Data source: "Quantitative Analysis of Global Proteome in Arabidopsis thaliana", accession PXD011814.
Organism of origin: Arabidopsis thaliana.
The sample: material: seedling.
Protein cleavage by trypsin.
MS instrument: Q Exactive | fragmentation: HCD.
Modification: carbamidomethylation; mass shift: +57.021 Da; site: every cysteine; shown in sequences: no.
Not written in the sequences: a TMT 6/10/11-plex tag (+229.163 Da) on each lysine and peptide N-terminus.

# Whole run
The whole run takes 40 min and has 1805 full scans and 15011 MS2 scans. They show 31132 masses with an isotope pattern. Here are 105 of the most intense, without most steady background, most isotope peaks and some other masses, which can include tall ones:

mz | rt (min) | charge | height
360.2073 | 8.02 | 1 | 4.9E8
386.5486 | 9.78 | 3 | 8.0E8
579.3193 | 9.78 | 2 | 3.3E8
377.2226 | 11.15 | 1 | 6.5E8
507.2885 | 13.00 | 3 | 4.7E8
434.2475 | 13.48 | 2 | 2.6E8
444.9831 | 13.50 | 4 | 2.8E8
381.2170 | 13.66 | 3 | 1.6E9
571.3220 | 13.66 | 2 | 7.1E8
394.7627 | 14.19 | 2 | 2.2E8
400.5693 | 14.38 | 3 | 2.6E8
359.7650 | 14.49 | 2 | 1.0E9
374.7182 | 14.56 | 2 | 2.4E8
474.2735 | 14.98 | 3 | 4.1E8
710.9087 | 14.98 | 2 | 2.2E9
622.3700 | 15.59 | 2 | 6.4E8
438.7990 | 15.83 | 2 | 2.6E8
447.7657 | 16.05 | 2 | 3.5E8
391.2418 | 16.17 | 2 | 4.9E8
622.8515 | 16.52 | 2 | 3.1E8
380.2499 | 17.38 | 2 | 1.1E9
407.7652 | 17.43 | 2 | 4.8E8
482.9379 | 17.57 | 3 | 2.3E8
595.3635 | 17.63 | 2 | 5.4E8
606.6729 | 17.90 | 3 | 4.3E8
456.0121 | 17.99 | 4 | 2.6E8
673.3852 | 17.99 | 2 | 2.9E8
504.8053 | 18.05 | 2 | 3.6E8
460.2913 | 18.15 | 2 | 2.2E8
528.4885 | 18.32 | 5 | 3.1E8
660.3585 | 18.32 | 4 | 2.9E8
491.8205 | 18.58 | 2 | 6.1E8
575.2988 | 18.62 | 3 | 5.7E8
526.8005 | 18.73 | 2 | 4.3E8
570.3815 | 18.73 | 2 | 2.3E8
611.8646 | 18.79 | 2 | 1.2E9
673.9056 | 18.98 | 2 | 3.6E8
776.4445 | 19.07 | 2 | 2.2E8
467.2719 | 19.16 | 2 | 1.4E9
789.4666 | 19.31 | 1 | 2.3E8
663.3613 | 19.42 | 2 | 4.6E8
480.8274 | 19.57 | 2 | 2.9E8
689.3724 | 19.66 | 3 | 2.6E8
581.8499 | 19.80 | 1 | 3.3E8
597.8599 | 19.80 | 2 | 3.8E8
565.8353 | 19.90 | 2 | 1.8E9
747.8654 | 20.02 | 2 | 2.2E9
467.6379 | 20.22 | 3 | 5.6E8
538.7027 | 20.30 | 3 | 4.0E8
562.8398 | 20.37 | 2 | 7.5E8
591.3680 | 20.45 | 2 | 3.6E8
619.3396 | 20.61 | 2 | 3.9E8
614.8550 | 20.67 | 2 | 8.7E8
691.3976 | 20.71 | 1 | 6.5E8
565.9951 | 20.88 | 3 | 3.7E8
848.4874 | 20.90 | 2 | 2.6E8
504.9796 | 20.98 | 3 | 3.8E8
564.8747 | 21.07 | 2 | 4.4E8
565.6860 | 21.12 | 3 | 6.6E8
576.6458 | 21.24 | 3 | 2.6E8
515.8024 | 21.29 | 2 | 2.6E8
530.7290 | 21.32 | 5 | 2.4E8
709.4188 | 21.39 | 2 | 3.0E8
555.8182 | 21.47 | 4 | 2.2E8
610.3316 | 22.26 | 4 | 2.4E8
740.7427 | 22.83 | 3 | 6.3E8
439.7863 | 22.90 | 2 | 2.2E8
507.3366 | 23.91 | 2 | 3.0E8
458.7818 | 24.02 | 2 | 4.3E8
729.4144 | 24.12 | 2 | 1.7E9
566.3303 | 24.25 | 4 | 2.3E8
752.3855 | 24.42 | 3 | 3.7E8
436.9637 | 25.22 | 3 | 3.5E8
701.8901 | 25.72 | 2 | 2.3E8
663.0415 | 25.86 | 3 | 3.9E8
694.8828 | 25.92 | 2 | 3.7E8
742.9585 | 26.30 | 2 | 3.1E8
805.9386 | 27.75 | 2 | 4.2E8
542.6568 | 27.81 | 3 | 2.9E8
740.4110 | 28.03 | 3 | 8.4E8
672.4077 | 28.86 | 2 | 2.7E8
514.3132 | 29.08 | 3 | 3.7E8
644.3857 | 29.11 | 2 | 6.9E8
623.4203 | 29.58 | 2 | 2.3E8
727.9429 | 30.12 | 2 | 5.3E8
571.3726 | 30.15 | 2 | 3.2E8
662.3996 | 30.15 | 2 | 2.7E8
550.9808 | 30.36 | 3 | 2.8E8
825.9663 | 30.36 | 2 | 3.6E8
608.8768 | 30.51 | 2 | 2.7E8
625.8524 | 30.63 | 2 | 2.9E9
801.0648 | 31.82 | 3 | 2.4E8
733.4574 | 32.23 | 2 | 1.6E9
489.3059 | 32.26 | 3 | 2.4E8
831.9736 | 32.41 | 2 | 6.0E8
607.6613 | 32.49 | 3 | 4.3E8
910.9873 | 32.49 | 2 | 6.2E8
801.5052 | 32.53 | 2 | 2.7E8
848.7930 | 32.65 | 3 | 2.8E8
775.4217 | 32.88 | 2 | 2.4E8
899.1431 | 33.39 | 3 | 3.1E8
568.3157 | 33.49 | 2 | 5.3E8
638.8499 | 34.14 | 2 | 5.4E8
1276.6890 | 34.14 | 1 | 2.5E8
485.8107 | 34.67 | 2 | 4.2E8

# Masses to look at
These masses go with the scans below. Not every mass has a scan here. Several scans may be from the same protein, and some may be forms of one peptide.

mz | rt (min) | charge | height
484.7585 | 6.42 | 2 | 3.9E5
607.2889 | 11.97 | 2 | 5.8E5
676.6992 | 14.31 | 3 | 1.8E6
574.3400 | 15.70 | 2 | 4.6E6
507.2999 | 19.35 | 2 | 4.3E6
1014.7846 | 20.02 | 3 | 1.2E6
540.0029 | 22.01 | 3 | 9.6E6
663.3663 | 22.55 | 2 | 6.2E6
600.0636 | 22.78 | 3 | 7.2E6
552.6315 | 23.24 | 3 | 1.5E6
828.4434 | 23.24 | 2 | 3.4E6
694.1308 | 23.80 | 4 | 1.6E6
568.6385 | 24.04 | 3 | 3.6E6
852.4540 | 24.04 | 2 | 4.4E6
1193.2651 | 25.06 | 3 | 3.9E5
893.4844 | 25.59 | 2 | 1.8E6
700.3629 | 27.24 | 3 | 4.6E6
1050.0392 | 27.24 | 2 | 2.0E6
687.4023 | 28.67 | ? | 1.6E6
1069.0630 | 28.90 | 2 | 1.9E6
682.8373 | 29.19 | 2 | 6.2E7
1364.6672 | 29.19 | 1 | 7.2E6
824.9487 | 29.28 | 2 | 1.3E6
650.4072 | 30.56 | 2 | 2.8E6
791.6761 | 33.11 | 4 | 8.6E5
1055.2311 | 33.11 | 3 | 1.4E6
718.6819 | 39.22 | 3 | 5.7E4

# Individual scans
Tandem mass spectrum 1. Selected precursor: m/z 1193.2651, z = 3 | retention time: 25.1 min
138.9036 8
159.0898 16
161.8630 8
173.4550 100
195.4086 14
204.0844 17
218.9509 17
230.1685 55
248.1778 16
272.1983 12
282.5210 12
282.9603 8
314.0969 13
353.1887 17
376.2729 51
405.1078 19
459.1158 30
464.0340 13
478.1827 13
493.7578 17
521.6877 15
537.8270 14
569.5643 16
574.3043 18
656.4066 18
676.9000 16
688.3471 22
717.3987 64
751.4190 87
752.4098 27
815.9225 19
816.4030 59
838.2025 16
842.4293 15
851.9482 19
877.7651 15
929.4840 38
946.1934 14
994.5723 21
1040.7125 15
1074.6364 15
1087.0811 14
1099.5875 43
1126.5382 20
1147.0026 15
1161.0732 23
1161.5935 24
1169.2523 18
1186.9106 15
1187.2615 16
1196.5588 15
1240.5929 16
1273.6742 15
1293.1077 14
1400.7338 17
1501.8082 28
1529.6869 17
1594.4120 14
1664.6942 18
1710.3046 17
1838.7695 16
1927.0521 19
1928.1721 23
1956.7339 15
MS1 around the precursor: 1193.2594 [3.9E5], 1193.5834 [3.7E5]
Assigned peaks: y_1 +K = 376.2729; y_4 +PED = 717.3987; y_5 +K = 1074.6364; y_5^2 = 537.8270; y_9 = 1501.8082; y_9^2 = 751.4190; y_10^2 +E = 815.9225; b_3 +ESQ = 574.3043; b_5 +GG = 688.3471; b_6 +Q = 816.4030; b_7 +I = 929.4840; b_9 +GL = 1099.5875; b_12 +SVD = 1400.7338; y_7-NH3 = 1273.6742; parent-H2O^3 = 1186.9106; parent-NH3^3 = 1187.2615; internal DCE = 405.1078; Imm-W = 159.0898; intact tag = 230.1685
First choice: ESQGGQIGLSVDCEWAEPNSEKPEDK at M+1, 90%
Protein: Beta-glucosidase 42 (BGLU42, Q9FIW4)

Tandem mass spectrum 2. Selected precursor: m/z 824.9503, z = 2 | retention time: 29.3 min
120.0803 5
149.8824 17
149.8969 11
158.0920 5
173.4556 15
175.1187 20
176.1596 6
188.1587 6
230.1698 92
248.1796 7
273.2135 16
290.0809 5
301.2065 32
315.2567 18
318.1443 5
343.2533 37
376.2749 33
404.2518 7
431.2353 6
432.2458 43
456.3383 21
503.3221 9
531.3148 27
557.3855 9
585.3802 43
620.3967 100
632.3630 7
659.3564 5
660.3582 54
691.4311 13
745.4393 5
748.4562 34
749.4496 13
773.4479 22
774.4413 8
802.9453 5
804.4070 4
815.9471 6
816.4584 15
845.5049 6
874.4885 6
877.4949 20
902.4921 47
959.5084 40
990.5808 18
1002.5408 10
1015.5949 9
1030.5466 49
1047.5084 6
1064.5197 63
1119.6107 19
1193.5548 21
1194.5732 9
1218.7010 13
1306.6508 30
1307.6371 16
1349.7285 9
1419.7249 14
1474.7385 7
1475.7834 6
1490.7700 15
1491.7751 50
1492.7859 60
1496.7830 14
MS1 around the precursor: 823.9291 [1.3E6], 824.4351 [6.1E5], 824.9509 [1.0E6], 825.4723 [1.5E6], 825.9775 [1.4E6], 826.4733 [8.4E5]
Assigned peaks: y_1 +R = 175.1187; y_7 = 804.4070; y_9 +PY = 1064.5197; y_10 +E = 1193.5548; y_11 +L = 1306.6508; b_1 +L = 343.2533; b_2 +L = 456.3383; b_3 +E = 585.3802; b_5 +PY = 845.5049; b_7 +GI = 1015.5949; y_1-NH3 = 158.0920; y_9-NH3 = 1047.5084; a_1 = 315.2567; a_3 = 557.3855; parent-H2O^2 = 815.9471; internal PYG = 318.1443; intact tag = 230.1698
First choice: LLEPYGICEVAR, 99%
Protein: Acetolactate synthase small subunit 1, chloroplastic (AHASS1, Q93YZ7)

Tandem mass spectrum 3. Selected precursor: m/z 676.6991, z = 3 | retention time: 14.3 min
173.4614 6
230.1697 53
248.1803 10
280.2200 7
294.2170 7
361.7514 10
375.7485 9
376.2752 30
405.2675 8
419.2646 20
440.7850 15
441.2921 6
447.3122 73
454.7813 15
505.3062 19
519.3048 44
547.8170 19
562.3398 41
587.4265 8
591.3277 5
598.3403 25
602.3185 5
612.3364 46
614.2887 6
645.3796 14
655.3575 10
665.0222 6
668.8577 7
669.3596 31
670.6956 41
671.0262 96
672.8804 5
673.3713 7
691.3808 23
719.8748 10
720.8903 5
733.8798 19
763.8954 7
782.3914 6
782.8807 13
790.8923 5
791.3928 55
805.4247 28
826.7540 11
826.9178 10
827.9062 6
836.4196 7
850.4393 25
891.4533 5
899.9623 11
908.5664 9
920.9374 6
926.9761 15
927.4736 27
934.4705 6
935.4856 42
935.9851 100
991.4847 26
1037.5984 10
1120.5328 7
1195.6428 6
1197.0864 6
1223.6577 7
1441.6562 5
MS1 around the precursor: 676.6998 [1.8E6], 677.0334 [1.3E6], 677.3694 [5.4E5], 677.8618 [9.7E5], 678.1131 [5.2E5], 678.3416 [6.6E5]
Assigned peaks: y_1 +K = 376.2752; y_2 +A = 447.3122; y_3 +D = 562.3398; y_4 +E = 691.3808; y_5 +N = 805.4247; y_6 +E = 934.4705; y_7 +G = 991.4847; y_8 +E = 1120.5328; y_11 +YSA = 1441.6562; b_1 +K = 587.4265; b_1^2 = 294.2170; b_2^2 +Y = 375.7485; b_3^2 +S = 419.2646; b_4 +A = 908.5664; b_4^2 = 454.7813; b_5 +E = 1037.5984; b_5^2 = 519.3048; b_6^2 +G = 547.8170; b_7 +E = 1223.6577; b_7^2 = 612.3364; b_8^2 +N = 669.3596; b_9^2 +E = 733.8798; b_10^2 +D = 791.3928; b_11^2 +A = 826.9178; y_4-H2O = 673.3713; b_10-H2O^2 = 782.3914; b_10-NH3^2 = 782.8807; parent-H2O^3 = 670.6956; parent-NH3^3 = 671.0262; intact tag = 230.1697
First choice: KYSAEGENEDAK, 99%
Protein: Fructose-bisphosphate aldolase 3, chloroplastic (FBA3, Q9ZU52)

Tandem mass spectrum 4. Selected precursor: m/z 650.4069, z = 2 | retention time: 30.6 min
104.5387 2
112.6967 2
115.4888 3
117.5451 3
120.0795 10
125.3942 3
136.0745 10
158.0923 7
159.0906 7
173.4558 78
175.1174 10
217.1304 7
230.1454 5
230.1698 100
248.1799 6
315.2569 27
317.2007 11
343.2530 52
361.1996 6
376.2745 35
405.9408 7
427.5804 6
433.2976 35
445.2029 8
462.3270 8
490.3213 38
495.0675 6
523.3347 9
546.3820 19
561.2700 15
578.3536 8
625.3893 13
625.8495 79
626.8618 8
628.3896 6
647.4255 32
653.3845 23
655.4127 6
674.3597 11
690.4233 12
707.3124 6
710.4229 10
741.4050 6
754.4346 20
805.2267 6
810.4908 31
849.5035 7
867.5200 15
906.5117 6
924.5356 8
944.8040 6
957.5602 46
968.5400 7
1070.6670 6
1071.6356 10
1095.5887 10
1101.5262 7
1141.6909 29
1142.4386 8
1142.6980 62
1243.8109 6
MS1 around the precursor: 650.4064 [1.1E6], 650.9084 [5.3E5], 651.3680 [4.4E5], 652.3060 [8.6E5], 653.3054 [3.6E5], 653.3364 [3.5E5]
Assigned peaks: y_1 +K = 376.2745; y_2 +G = 433.2976; y_3 +L = 546.3820; y_4 +T = 647.4255; y_5 +Y = 810.4908; y_6 +F = 957.5602; b_1 +L = 343.2530; b_2 +F = 490.3213; b_3 +Y = 653.3845; b_4 +T = 754.4346; b_5 +L = 867.5200; b_6 +G = 924.5356; b_5-H2O = 849.5035; a_1 = 315.2569; a_2 = 462.3270; a_3 = 625.3893; Imm-F = 120.0795; Imm-Y = 136.0745; intact tag = 230.1698
First choice: LFYTLGK, 99%
Protein: Calcium-dependent protein kinase 9 (CPK9, Q38868)

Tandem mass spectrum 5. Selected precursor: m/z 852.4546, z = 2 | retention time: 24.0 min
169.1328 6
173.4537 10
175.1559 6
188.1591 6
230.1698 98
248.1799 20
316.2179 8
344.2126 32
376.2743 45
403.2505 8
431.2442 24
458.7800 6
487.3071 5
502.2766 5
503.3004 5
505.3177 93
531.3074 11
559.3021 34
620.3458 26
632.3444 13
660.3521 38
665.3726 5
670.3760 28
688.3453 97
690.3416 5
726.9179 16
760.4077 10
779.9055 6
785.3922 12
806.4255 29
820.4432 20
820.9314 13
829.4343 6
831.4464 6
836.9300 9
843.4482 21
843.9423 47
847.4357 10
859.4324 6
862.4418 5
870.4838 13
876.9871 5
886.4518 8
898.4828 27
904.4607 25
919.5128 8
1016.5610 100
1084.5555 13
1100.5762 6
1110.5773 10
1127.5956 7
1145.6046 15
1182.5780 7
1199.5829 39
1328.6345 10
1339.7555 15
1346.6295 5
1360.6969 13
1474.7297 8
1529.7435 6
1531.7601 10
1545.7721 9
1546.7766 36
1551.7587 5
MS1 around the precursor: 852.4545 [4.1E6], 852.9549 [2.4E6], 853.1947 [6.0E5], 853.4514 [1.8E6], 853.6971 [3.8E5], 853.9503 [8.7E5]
Assigned peaks: y_1 +K = 376.2743; y_2 +E = 505.3177; y_3 +D = 620.3458; y_4 +W = 806.4255; y_5 +L = 919.5128; y_6 +P = 1016.5610; y_7 +E = 1145.6046; y_9 +SQ = 1360.6969; b_1 +N = 344.2126; b_2 +S = 431.2442; b_3 +Q = 559.3021; b_4 +E = 688.3453; b_5 +P = 785.3922; b_6 +L = 898.4828; b_7 +W = 1084.5555; b_8 +D = 1199.5829; b_9 +E = 1328.6345; y_2-H2O = 487.3071; y_7-H2O = 1127.5956; a_1 = 316.2179; a_2 = 403.2505; a_3 = 531.3074; a_4 = 660.3521; a_6 = 870.4838; parent-H2O^2 = 843.4482; parent-NH3^2 = 843.9423; intact tag = 230.1698
First choice: NSQEPLWDEK, 99%
Protein: Phospholipase D delta (PLDDELTA, Q9C5Y0)

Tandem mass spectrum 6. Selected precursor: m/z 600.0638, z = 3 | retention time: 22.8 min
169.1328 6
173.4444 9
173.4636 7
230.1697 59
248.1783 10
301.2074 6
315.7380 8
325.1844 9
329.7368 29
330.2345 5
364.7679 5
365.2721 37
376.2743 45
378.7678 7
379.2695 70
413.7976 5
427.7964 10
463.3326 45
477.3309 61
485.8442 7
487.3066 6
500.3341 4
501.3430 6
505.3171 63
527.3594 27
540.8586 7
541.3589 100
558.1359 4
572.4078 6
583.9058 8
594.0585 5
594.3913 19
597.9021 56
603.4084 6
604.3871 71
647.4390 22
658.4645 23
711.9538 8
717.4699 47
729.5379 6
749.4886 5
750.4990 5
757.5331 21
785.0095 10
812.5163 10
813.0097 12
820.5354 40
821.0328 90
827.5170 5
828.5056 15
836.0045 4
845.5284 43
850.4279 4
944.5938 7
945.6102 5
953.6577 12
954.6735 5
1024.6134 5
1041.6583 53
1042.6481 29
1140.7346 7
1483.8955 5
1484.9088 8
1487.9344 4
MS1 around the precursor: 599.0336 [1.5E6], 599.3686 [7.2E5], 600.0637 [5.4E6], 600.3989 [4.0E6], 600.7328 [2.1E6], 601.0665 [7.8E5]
Assigned peaks: y_1 +K = 376.2743; y_2 +E = 505.3171; y_3 +V = 604.3871; y_4 +L = 717.4699; y_5 +Q = 845.5284; y_6 +V = 944.5938; y_7 +P = 1041.6583; y_9^2 +KV = 749.4886; b_1 +A = 301.2074; b_2 +K = 658.4645; b_2^2 = 329.7368; b_3 +V = 757.5331; b_3^2 = 379.2695; b_4^2 +P = 427.7964; b_5 +V = 953.6577; b_5^2 = 477.3309; b_6^2 +Q = 541.3589; b_7^2 +L = 597.9021; b_8^2 +V = 647.4390; b_9^2 +E = 711.9538; y_2-H2O = 487.3066; y_5-H2O = 827.5170; y_5-NH3 = 828.5056; y_7-NH3 = 1024.6134; a_3 = 729.5379; parent-H2O^3 = 594.0585; parent-NH3^3 = 594.3913; internal PVQ = 325.1844; intact tag = 230.1697
First choice: AKVPVQLVEK, 99%
Protein: Nitrate reductase [NADH] 2 (NIA2, P11035)

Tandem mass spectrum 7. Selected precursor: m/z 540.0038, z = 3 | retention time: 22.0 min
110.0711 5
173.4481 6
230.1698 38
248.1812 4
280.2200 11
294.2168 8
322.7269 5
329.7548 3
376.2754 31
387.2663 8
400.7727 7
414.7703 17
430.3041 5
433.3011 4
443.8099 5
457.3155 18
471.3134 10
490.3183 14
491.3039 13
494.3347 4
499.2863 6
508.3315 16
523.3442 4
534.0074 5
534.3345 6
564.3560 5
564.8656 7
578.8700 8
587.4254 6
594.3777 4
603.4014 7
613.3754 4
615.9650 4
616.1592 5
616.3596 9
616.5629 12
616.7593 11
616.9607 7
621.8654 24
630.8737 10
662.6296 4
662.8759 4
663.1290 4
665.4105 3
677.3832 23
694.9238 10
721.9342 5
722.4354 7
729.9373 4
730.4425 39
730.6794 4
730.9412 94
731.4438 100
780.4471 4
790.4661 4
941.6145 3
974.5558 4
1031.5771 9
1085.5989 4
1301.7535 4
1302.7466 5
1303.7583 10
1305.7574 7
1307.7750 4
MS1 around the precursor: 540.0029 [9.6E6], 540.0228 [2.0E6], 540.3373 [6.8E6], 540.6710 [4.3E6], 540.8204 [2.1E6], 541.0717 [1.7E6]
Assigned peaks: y_1 +K = 376.2754; y_2 +D = 491.3039; y_3 +W = 677.3832; y_4 +I = 790.4661; y_6 +PS = 974.5558; y_7 +G = 1031.5771; b_1 +K = 587.4254; b_1^2 = 294.2168; b_2^2 +G = 322.7269; b_4^2 +PS = 414.7703; b_5 +I = 941.6145; b_5^2 = 471.3134; b_6^2 +W = 564.3560; b_7^2 +D = 621.8654; parent-H2O^3 = 534.0074; parent-NH3^3 = 534.3345; intact tag = 230.1698
First choice: KGPSIWDK, 99%
Protein: Beta-glucosidase 42 (BGLU42, Q9FIW4)

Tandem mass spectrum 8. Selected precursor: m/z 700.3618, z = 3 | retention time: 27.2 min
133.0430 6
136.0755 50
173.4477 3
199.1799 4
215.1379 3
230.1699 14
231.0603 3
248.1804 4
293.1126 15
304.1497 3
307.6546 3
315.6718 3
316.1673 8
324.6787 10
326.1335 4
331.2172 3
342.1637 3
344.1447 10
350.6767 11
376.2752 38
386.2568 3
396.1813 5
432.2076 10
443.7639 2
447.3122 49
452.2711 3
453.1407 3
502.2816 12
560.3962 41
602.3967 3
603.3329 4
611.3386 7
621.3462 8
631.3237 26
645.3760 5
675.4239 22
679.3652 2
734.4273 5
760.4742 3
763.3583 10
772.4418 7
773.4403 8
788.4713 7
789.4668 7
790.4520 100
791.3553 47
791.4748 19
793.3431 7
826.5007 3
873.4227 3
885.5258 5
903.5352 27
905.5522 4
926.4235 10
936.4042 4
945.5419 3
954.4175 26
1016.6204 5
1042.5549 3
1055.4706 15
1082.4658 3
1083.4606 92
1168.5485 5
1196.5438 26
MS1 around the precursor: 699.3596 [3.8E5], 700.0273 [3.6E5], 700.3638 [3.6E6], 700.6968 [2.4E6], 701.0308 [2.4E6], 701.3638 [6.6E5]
Assigned peaks: y_1 +K = 376.2752; y_2 +A = 447.3122; y_3 +L = 560.3962; y_4 +D = 675.4239; y_5 +N(+0.98) = 790.4520; y_6 +L = 903.5352; y_6^2 = 452.2711; y_7 +L = 1016.6204; b_1 +T = 331.2172; b_3 +GN = 502.2816; b_4 +E = 631.3237; b_5 +C = 791.3553; b_6 +Y = 954.4175; b_7 +E = 1083.4606; b_8 +L = 1196.5438; y_5-H2O = 772.4418; y_6-H2O = 885.5258; b_6-H2O = 936.4042; a_4 = 603.3329; a_5 = 763.3583; a_6 = 926.4235; a_7 = 1055.4706; a_8 = 1168.5485; internal N(+0.98)D = 231.0603; internal YE = 293.1126; internal LN(+0.98)D = 344.1447; internal ECY = 453.1407; Imm-C(cam) = 133.0430; Imm-Y = 136.0755; intact tag = 230.1699
First choice: TGNECYELLN(+0.98)DLAK, 99%
Protein: GDSL esterase/lipase ESM1 (ESM1, Q9LJG3)

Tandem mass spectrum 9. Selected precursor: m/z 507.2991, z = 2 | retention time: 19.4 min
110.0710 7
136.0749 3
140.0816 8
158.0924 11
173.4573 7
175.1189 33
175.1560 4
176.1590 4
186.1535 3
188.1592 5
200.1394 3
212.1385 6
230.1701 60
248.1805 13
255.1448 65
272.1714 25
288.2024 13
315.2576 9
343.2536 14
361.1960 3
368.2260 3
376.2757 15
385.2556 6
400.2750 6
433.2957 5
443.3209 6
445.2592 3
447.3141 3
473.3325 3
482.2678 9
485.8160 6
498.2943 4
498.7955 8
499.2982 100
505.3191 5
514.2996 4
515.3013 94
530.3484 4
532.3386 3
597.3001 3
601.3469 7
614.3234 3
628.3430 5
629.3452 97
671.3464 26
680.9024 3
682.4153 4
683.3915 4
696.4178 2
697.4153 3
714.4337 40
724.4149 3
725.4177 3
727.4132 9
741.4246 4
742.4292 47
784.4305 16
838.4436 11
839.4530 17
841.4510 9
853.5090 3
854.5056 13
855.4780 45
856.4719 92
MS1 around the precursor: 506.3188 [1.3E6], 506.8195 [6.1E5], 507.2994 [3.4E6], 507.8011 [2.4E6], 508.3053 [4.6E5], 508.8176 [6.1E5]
Assigned peaks: y_1 +R = 175.1189; y_2 +P = 272.1714; y_3 +L = 385.2556; y_4 +N = 499.2982; y_5 +D = 614.3234; y_6 +G = 671.3464; b_1 +L = 343.2536; b_2 +G = 400.2750; b_3 +D = 515.3013; b_4 +N = 629.3452; b_5 +L = 742.4292; y_1-NH3 = 158.0924; y_2-NH3 = 255.1448; y_3-NH3 = 368.2260; y_4-NH3 = 482.2678; y_5-NH3 = 597.3001; b_5-H2O = 724.4149; a_1 = 315.2576; a_4 = 601.3469; a_5 = 714.4337; parent-H2O^2 = 498.2943; intact tag = 230.1701
First choice: LGDNLPR, 99%
Protein: Beta-glucosidase 42 (BGLU42, Q9FIW4)

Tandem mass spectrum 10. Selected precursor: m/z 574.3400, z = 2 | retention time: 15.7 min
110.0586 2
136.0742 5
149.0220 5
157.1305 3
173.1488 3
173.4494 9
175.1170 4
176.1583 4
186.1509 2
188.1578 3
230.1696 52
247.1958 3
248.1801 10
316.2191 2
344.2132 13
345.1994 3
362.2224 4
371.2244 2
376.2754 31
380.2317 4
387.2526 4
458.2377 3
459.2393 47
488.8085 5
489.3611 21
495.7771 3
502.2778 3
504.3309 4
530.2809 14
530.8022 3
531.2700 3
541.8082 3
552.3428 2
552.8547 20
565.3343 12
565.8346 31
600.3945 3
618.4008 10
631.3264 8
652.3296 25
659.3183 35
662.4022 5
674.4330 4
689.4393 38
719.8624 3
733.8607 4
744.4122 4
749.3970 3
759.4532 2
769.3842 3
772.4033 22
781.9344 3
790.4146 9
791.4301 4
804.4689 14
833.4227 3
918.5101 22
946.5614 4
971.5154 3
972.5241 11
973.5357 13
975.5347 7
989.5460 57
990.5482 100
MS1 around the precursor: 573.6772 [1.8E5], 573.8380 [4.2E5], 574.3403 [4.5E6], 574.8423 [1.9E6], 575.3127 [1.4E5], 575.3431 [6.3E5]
Assigned peaks: no assignments
First choice: not identified

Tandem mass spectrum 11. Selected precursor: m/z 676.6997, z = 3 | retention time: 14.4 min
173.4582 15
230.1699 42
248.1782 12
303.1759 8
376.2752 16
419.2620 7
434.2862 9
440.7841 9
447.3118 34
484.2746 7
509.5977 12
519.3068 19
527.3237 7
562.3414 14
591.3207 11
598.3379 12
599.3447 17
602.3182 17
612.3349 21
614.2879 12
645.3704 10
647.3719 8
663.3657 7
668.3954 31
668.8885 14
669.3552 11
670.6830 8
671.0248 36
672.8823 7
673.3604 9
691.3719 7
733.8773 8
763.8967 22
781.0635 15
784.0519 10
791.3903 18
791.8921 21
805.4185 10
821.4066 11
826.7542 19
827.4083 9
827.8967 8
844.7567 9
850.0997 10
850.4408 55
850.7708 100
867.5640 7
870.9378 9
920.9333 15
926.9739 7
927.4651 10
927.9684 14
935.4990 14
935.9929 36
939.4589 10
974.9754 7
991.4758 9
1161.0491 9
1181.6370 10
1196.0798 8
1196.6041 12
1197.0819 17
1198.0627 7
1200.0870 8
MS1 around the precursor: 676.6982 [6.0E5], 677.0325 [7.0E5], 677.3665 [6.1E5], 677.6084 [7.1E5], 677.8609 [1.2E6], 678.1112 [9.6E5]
Same precursor as scan 3 and at about the same time. Recurring here: that scan's b_9^2, b_10^2, y_1, y_2, y_3, y_4, y_5 and y_7.
Assigned peaks: y_1 +K = 376.2752; y_2 +A = 447.3118; y_3 +D = 562.3414; y_4 +E = 691.3719; y_5 +N = 805.4185; y_7 +GE = 991.4758; b_3^2 +KYS = 419.2620; b_5^2 +AE = 519.3068; b_7^2 +GE = 612.3349; b_8^2 +N = 669.3552; b_9^2 +E = 733.8773; b_10^2 +D = 791.3903; y_4-H2O = 673.3604; parent-H2O^3 = 670.6830; parent-NH3^3 = 671.0248; intact tag = 230.1699; b_10^2 isotope = 791.8921
First choice: KYSAEGENEDAK, 99%
Protein: Fructose-bisphosphate aldolase 3, chloroplastic (FBA3, Q9ZU52)

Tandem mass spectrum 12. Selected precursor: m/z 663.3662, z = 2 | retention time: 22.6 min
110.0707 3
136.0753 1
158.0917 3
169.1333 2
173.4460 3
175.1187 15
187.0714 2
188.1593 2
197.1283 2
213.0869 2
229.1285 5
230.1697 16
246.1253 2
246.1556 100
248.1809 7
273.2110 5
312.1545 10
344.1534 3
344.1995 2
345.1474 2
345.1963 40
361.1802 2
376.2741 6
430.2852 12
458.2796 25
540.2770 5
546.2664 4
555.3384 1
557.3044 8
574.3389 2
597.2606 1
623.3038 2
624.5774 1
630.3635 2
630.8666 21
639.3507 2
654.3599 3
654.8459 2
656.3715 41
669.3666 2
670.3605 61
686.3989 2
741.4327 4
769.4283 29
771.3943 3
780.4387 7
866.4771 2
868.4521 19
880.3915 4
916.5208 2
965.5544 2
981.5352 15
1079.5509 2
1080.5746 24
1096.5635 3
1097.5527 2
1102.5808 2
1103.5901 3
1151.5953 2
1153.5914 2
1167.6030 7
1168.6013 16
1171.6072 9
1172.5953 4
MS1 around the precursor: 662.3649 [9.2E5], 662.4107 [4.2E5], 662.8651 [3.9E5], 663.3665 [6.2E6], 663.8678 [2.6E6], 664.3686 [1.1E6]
Assigned peaks: y_1 +R = 175.1187; y_2 +A = 246.1556; y_3 +D = 361.1802; y_5 +PV = 557.3044; y_6 +V = 656.3715; y_7 +D = 771.3943; y_8 +P = 868.4521; y_9 +L = 981.5352; b_1 +D = 345.1963; b_2 +L = 458.2796; b_3 +P = 555.3384; b_4 +D = 670.3605; b_5 +V = 769.4283; b_6 +P = 866.4771; b_7 +V = 965.5544; b_8 +D = 1080.5746; y_1-NH3 = 158.0917; y_2-NH3 = 229.1285; y_3-NH3 = 344.1534; y_5-NH3 = 540.2770; y_6-NH3 = 639.3507; a_2 = 430.2852; a_5 = 741.4327; parent-H2O^2 = 654.3599; parent-NH3^2 = 654.8459; internal VP-CO = 169.1333; internal DA = 187.0714; internal VP = 197.1283; internal PD = 213.0869; internal PDV = 312.1545; internal PDVPVD = 623.3038; intact tag = 230.1697
First choice: DLPDVPVDAR, 99%
Protein: Small ribosomal subunit protein mS29 (At1g16870, A0A654EAI6)

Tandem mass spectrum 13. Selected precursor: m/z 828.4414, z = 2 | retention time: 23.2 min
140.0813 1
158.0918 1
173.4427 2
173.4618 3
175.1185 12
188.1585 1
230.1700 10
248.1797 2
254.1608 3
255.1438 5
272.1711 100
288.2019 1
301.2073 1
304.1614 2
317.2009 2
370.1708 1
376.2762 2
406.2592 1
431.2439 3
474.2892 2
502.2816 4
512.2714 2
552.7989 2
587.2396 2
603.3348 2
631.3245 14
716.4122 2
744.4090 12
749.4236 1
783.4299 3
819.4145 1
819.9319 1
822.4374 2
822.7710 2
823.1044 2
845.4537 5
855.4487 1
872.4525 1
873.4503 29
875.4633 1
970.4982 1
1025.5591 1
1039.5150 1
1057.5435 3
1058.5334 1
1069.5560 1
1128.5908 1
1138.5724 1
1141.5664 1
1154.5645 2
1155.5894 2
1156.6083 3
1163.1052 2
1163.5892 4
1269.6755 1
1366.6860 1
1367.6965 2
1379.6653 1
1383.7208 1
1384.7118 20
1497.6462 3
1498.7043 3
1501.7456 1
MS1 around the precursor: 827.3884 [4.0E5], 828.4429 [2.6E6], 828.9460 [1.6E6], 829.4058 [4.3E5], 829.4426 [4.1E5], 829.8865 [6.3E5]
Assigned peaks: y_1 +R = 175.1185; y_2 +P = 272.1711; y_7 = 783.4299; y_9 +LE = 1025.5591; b_1 +S = 317.2009; b_2 +N = 431.2439; b_3 +A = 502.2816; b_4 +E = 631.3245; b_5 +L = 744.4090; b_6 +E = 873.4503; b_7 +P = 970.4982; b_8 +S = 1057.5435; b_9 +V = 1156.6083; b_10 +L = 1269.6755; b_11 +D = 1384.7118; y_1-NH3 = 158.0918; y_2-H2O = 254.1608; y_2-NH3 = 255.1438; y_3-NH3 = 370.1708; b_6-H2O = 855.4487; b_8-H2O = 1039.5150; b_11-H2O = 1366.6860; b_11-NH3 = 1367.6965; a_3 = 474.2892; a_5 = 716.4122; a_6 = 845.4537; parent-NH3^2 = 819.9319; internal PSVLD = 512.2714; intact tag = 230.1700
First choice: SNAELEPSVLDPR, 99%
Protein: Nitrate reductase [NADH] 2 (NIA2, P11035)

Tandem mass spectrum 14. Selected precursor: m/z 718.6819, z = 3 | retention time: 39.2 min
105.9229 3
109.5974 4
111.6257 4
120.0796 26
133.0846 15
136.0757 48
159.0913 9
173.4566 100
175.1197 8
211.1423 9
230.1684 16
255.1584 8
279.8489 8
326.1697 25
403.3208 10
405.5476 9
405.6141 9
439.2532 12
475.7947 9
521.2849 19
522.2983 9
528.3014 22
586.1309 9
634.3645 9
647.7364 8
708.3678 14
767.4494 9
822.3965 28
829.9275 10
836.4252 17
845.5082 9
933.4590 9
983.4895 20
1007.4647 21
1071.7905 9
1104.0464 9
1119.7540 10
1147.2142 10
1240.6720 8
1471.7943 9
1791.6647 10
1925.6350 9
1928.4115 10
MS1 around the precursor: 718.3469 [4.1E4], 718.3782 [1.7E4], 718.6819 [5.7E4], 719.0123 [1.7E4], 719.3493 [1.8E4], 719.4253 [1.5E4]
Assigned peaks: no assignments
First choice: not identified

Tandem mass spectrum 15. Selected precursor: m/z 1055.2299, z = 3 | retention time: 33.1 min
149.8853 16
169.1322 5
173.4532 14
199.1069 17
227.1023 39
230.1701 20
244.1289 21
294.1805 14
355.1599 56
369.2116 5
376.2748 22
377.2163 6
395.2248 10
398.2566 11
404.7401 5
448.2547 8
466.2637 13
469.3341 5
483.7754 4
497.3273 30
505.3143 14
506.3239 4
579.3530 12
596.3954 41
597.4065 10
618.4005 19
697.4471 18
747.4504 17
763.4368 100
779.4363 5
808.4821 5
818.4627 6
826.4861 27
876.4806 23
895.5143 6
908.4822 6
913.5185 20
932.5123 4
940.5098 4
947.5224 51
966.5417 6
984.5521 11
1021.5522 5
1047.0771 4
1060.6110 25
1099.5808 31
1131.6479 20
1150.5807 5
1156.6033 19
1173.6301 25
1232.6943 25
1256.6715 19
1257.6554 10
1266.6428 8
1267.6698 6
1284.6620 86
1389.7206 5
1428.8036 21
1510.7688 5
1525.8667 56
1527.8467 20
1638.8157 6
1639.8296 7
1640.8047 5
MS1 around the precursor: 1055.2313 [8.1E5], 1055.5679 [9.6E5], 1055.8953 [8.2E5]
Assigned peaks: y_1 +K = 376.2748; y_2 +E = 505.3143; y_3 +L = 618.4005; y_4 +E = 747.4504; y_5 +E = 876.4806; y_6 +A = 947.5224; y_7 +I = 1060.6110; y_8 +A = 1131.6479; y_9 +T = 1232.6943; y_11 +PV = 1428.8036; y_12 +P = 1525.8667; y_12^2 = 763.4368; y_15^2 +PEQ = 940.5098; b_2 +PA = 398.2566; b_3 +V = 497.3273; b_4 +V = 596.3954; b_5 +T = 697.4471; b_6 +E = 826.4861; b_7 +S = 913.5185; b_8 +A = 984.5521; b_9 +D = 1099.5808; b_10 +G = 1156.6033; b_11 +Q = 1284.6620; b_13 +PE = 1510.7688; b_14 +Q = 1638.8157; y_13-H2O^2 = 818.4627; b_6-H2O = 808.4821; b_7-H2O = 895.5143; b_8-H2O = 966.5417; b_11-H2O = 1266.6428; a_3 = 469.3341; a_11 = 1256.6715; internal PE-CO = 199.1069; internal PE = 227.1023; internal PPV = 294.1805; internal QPE = 355.1599; internal PVTA = 369.2116; internal PPVTA = 466.2637; internal PPVTAI = 579.3530; intact tag = 230.1701; b_14 isotope = 1639.8296
First choice: PAVVTESADGQPEQPPVTAIAEELEK, 99%
Protein: Nascent polypeptide-associated complex subunit alpha-like protein 2 (At3g49470, Q94JX9)

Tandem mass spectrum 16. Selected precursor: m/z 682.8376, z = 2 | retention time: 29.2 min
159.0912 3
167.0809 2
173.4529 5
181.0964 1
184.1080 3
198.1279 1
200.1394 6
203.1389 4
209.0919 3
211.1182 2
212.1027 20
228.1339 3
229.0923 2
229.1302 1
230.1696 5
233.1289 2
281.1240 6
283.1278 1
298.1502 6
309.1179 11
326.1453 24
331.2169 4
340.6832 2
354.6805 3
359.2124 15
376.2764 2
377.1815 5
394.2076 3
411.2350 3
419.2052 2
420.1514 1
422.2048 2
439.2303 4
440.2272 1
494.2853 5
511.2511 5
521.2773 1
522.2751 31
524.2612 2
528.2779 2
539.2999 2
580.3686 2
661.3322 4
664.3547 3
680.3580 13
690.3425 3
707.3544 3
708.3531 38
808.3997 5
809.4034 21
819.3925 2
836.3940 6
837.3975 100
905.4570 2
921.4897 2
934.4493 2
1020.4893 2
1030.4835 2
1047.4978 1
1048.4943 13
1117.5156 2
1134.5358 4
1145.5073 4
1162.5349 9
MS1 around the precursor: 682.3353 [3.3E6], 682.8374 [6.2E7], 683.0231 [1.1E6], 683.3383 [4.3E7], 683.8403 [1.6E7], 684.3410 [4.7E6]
Assigned peaks: y_2 +LA = 203.1389; y_5 +PNN = 528.2779; b_1 +E = 359.2124; b_2 +Y = 522.2751; b_3 +W = 708.3531; b_4 +E = 837.3975; b_5 +P = 934.4493; b_6 +N = 1048.4943; b_7 +N = 1162.5349; y_5-NH3 = 511.2511; b_3-H2O = 690.3425; b_4-H2O = 819.3925; b_6-H2O = 1030.4835; b_7-NH3 = 1145.5073; a_1 = 331.2169; a_2 = 494.2853; a_3 = 680.3580; a_4 = 809.4034; a_7 = 1134.5358; internal PN-CO = 184.1080; internal NL-CO = 200.1394; internal PN = 212.1027; internal NL = 228.1339; internal NN = 229.0923; internal PNN = 326.1453; internal PNNL = 439.2303; Imm-W = 159.0912; intact tag = 230.1696
First choice: EYWEPNNLA, 99%
Protein: GDSL esterase/lipase ESM1 (ESM1, Q9LJG3)

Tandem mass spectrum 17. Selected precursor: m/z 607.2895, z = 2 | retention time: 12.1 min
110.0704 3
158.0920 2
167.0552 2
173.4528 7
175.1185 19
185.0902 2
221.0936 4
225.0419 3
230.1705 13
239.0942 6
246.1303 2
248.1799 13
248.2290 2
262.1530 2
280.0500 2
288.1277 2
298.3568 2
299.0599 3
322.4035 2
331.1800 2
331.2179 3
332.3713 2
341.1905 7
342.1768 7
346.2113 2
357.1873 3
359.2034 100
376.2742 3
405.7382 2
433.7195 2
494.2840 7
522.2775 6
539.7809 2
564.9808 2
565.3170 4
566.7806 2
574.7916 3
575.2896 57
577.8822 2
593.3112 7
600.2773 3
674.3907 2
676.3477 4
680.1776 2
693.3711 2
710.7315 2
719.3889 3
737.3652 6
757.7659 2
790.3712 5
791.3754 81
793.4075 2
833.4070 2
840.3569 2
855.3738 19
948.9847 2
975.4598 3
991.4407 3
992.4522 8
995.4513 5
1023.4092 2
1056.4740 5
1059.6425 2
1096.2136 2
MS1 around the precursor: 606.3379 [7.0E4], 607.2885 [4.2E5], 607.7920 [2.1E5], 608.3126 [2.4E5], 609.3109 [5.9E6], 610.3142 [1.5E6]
Assigned peaks: y_1 +R = 175.1185; y_2 +S = 262.1530; y_3 +P = 359.2034; b_2 +EY = 522.2775; b_3 +A = 593.3112; b_5 +M(+15.99)D = 855.3738; y_1-NH3 = 158.0920; y_3-H2O = 341.1905; y_3-NH3 = 342.1768; b_4-CH4SO = 676.3477; b_5-CH4SO = 791.3754; b_7-CH4SO = 975.4598; a_1 = 331.2179; a_2 = 494.2840; a_3 = 565.3170; parent-CH4SO^2 = 575.2896; intact tag = 230.1705
First choice: EYAM(+15.99)DPSR, 98%
Protein: Nitrate reductase [NADH] 2 (NIA2, P11035)

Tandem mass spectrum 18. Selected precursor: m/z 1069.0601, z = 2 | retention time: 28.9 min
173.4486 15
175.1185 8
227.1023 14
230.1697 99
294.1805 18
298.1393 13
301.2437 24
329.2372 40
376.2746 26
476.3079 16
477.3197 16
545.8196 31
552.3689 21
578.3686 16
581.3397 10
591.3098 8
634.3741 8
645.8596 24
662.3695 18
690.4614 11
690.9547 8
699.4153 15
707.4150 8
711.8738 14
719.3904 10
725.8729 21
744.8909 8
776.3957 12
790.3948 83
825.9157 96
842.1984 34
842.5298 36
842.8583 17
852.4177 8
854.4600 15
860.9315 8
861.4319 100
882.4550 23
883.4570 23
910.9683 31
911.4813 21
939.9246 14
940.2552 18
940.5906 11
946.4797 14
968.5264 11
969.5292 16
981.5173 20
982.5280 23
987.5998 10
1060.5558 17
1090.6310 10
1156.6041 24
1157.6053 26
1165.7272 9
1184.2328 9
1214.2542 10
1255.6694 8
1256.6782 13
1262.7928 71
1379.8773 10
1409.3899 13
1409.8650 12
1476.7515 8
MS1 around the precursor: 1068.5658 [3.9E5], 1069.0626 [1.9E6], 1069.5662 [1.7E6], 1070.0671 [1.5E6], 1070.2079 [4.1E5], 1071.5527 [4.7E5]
Assigned peaks: y_1 +K = 376.2746; y_2 +T = 477.3197; y_3 +T = 578.3686; y_4 +E = 707.4150; y_7 +GGF = 968.5264; y_9 +ST = 1156.6041; y_10 +V = 1255.6694; b_1 +V = 329.2372; b_2 +F = 476.3079; b_4 +GE = 662.3695; b_5 +G = 719.3904; b_6 +Y = 882.4550; b_7 +V = 981.5173; a_1 = 301.2437; a_4 = 634.3741; a_6 = 854.4600; parent-NH3^2 = 1060.5558; intact tag = 230.1697; b_6 isotope = 883.4570; b_7 isotope = 982.5280; y_9 isotope = 1157.6053
First choice: VFGEGYVSTGGFETTK, 99%
Protein: Phosphoethanolamine N-methyltransferase 2 (NMT2, Q944H0)

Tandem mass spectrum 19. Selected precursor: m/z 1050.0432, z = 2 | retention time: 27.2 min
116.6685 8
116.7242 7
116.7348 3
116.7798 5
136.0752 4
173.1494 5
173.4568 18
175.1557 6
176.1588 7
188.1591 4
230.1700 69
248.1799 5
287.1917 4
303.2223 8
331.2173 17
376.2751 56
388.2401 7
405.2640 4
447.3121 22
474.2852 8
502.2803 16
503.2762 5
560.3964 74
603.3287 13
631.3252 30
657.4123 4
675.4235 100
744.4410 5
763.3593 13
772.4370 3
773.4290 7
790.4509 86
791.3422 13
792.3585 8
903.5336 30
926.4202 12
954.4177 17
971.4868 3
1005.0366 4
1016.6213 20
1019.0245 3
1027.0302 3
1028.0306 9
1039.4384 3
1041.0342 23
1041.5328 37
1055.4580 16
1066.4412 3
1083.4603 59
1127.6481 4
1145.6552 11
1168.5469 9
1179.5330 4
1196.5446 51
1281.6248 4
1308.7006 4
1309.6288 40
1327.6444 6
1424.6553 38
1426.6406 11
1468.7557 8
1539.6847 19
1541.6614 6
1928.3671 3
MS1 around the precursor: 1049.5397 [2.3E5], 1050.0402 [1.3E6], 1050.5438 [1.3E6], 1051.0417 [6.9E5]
The same neutral mass as scan 8, at another charge and at about the same time. Shared peaks include that scan's b_8, y_1, y_2, y_3, y_4, y_5, y_6 and y_7.
Assigned peaks: y_1 +K = 376.2751; y_2 +A = 447.3121; y_3 +L = 560.3964; y_4 +D = 675.4235; y_5 +N(+0.98) = 790.4509; y_6 +L = 903.5336; y_7 +L = 1016.6213; y_8 +E = 1145.6552; y_10 +CY = 1468.7557; b_1 +T = 331.2173; b_2 +G = 388.2401; b_3 +N = 502.2803; b_4 +E = 631.3252; b_6 +CY = 954.4177; b_7 +E = 1083.4603; b_8 +L = 1196.5446; b_9 +L = 1309.6288; b_10 +N(+0.98) = 1424.6553; b_11 +D = 1539.6847; y_4-H2O = 657.4123; y_5-H2O = 772.4370; y_5-NH3 = 773.4290; y_8-H2O = 1127.6481; b_7-NH3 = 1066.4412; a_1 = 303.2223; a_3 = 474.2852; a_4 = 603.3287; a_6 = 926.4202; a_8 = 1168.5469; parent-H2O^2 = 1041.0342; parent-NH3^2 = 1041.5328; Imm-Y = 136.0752; intact tag = 230.1700
First choice: TGNECYELLN(+0.98)DLAK, 99%
Protein: GDSL esterase/lipase ESM1 (ESM1, Q9LJG3)

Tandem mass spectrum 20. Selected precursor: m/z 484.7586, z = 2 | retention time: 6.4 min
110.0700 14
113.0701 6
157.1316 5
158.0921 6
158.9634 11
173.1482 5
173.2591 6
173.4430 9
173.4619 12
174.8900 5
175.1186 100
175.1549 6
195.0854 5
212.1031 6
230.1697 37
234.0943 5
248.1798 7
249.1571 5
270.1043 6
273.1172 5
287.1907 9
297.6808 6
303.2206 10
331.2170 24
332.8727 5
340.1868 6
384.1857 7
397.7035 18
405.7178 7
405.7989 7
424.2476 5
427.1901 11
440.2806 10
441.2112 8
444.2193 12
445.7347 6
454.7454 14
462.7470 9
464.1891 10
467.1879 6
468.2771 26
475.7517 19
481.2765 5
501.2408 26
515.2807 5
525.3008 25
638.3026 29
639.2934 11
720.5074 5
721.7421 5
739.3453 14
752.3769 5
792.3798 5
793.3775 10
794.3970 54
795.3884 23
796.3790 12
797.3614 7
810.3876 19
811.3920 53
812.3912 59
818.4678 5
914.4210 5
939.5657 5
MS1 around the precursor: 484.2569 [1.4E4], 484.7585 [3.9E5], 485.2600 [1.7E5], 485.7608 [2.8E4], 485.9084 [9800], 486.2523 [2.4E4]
Assigned peaks: y_1 +R = 175.1186; y_4 +PGD = 444.2193; y_5 +G = 501.2408; y_6 +H = 638.3026; b_1 +T = 331.2170; b_2 +H = 468.2771; b_3 +G = 525.3008; b_5^2 +PG = 340.1868; b_6 +D = 794.3970; b_6^2 = 397.7035; y_1-NH3 = 158.0921; y_2-NH3 = 273.1172; y_4-NH3 = 427.1901; a_1 = 303.2206; a_2 = 440.2806; parent-H2O^2 = 475.7517; internal HG = 195.0854; internal GPG = 212.1031; Imm-H = 110.0700; intact tag = 230.1697
First choice: THGPGDR, 90%
Protein: Cytochrome b6-f complex iron-sulfur subunit, chloroplastic (petC, Q9ZR03)

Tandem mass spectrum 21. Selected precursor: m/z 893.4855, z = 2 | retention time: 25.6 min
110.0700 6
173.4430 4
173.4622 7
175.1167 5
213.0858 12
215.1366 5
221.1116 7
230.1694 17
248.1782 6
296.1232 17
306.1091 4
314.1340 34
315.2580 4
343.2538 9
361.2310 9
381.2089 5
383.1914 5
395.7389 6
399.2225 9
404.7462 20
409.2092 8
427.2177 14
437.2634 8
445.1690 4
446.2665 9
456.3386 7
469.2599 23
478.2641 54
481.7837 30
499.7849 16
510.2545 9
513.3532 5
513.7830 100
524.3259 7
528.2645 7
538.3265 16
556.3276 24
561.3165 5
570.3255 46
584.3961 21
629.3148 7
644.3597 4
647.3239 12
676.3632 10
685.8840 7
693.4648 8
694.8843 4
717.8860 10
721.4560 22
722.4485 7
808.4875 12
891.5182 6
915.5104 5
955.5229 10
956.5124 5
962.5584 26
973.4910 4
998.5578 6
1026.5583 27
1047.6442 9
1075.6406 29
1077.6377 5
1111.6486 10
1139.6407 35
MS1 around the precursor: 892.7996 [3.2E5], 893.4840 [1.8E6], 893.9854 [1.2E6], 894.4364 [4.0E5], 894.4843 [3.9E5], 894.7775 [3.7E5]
Assigned peaks: y_2 +TT = 221.1116; y_6 = 647.3239; b_1 +I = 343.2538; b_2 +I = 456.3386; b_4 +GA = 584.3961; b_5 +H = 721.4560; b_6 +S = 808.4875; b_7 +M(+15.99) = 955.5229; b_7^2 = 478.2641; b_8 +A = 1026.5583; b_8^2 = 513.7830; b_9 +L = 1139.6407; b_9^2 = 570.3255; b_11^2 +PD = 676.3632; y_6-H2O = 629.3148; b_7-CH4SO = 891.5182; b_7-H2O^2 = 469.2599; b_8-CH4SO = 962.5584; b_9-CH4SO = 1075.6406; b_9-H2O^2 = 561.3165; b_12-H2O^2 = 717.8860; a_1 = 315.2580; a_5 = 693.4648; a_8 = 998.5578; a_9 = 1111.6486; internal PD = 213.0858; internal TL = 215.1366; internal PDT-H2O = 296.1232; internal SM(+15.99)A = 306.1091; internal PDT = 314.1340; internal LPDT = 427.2177; internal PDTLT = 528.2645; Imm-H = 110.0700; intact tag = 230.1694
First choice: IIGAHSM(+15.99)ALPDTLTT, 99%
Protein: Phospholipase D delta (PLDDELTA, Q9C5Y0)

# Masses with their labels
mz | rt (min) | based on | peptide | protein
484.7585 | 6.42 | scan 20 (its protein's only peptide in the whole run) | THGPGDR | petC (rests on one peptide)
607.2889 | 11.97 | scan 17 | EYAM(+15.99)DPSR | NIA2
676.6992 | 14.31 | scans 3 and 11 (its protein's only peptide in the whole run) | KYSAEGENEDAK | FBA3 (rests on one peptide)
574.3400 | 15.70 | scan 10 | unlabelled | -
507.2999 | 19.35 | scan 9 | LGDNLPR | BGLU42
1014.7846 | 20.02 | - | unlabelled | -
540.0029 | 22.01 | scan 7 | KGPSIWDK | BGLU42
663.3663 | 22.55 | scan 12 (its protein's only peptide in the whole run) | DLPDVPVDAR | Small ribosomal subunit protein mS29 (A0A654EAI6) (rests on one peptide)
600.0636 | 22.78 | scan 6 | AKVPVQLVEK | NIA2
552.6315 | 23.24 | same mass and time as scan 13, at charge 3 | SNAELEPSVLDPR | NIA2
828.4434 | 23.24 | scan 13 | SNAELEPSVLDPR | NIA2
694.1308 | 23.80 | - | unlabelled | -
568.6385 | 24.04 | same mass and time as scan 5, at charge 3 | NSQEPLWDEK | PLDDELTA
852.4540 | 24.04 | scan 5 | NSQEPLWDEK | PLDDELTA
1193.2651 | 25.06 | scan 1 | ESQGGQIGLSVDCEWAEPNSEKPEDK at M+1 | BGLU42
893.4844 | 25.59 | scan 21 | IIGAHSM(+15.99)ALPDTLTT | PLDDELTA
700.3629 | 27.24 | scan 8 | TGNECYELLN(+0.98)DLAK | ESM1
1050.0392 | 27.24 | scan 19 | TGNECYELLN(+0.98)DLAK | ESM1
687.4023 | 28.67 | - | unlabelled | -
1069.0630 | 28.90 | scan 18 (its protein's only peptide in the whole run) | VFGEGYVSTGGFETTK | NMT2 (rests on one peptide)
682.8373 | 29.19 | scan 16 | EYWEPNNLA | ESM1
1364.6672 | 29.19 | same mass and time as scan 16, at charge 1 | EYWEPNNLA | ESM1
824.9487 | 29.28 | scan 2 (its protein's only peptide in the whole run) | LLEPYGICEVAR | AHASS1 (rests on one peptide)
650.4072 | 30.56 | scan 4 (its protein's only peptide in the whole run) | LFYTLGK | CPK9 (rests on one peptide)
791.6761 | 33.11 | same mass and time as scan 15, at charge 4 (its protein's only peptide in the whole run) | PAVVTESADGQPEQPPVTAIAEELEK | At3g49470 (rests on one peptide)
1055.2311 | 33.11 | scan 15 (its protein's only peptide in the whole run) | PAVVTESADGQPEQPPVTAIAEELEK | At3g49470 (rests on one peptide)
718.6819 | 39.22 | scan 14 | unlabelled | -

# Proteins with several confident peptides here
- Scans 1, 7 and 9: 3 peptides of Beta-glucosidase 42 (BGLU42, Q9FIW4). These scans cover residues 45-52, 233-258 and 289-295 of its 490 residues.
- Scans 5 and 21: 2 peptides of Phospholipase D delta (PLDDELTA, Q9C5Y0). These scans cover residues 98-107 and 854-868 of its 868 residues.
- Scans 6, 13 and 17: 3 peptides of Nitrate reductase [NADH] 2 (NIA2, P11035). These scans cover residues 84-96, 270-277 and 661-670 of its 917 residues.
- Scans 8, 16 and 19: 2 peptides of GDSL esterase/lipase ESM1 (ESM1, Q9LJG3). These scans cover residues 225-238 and 367-375 of its 392 residues.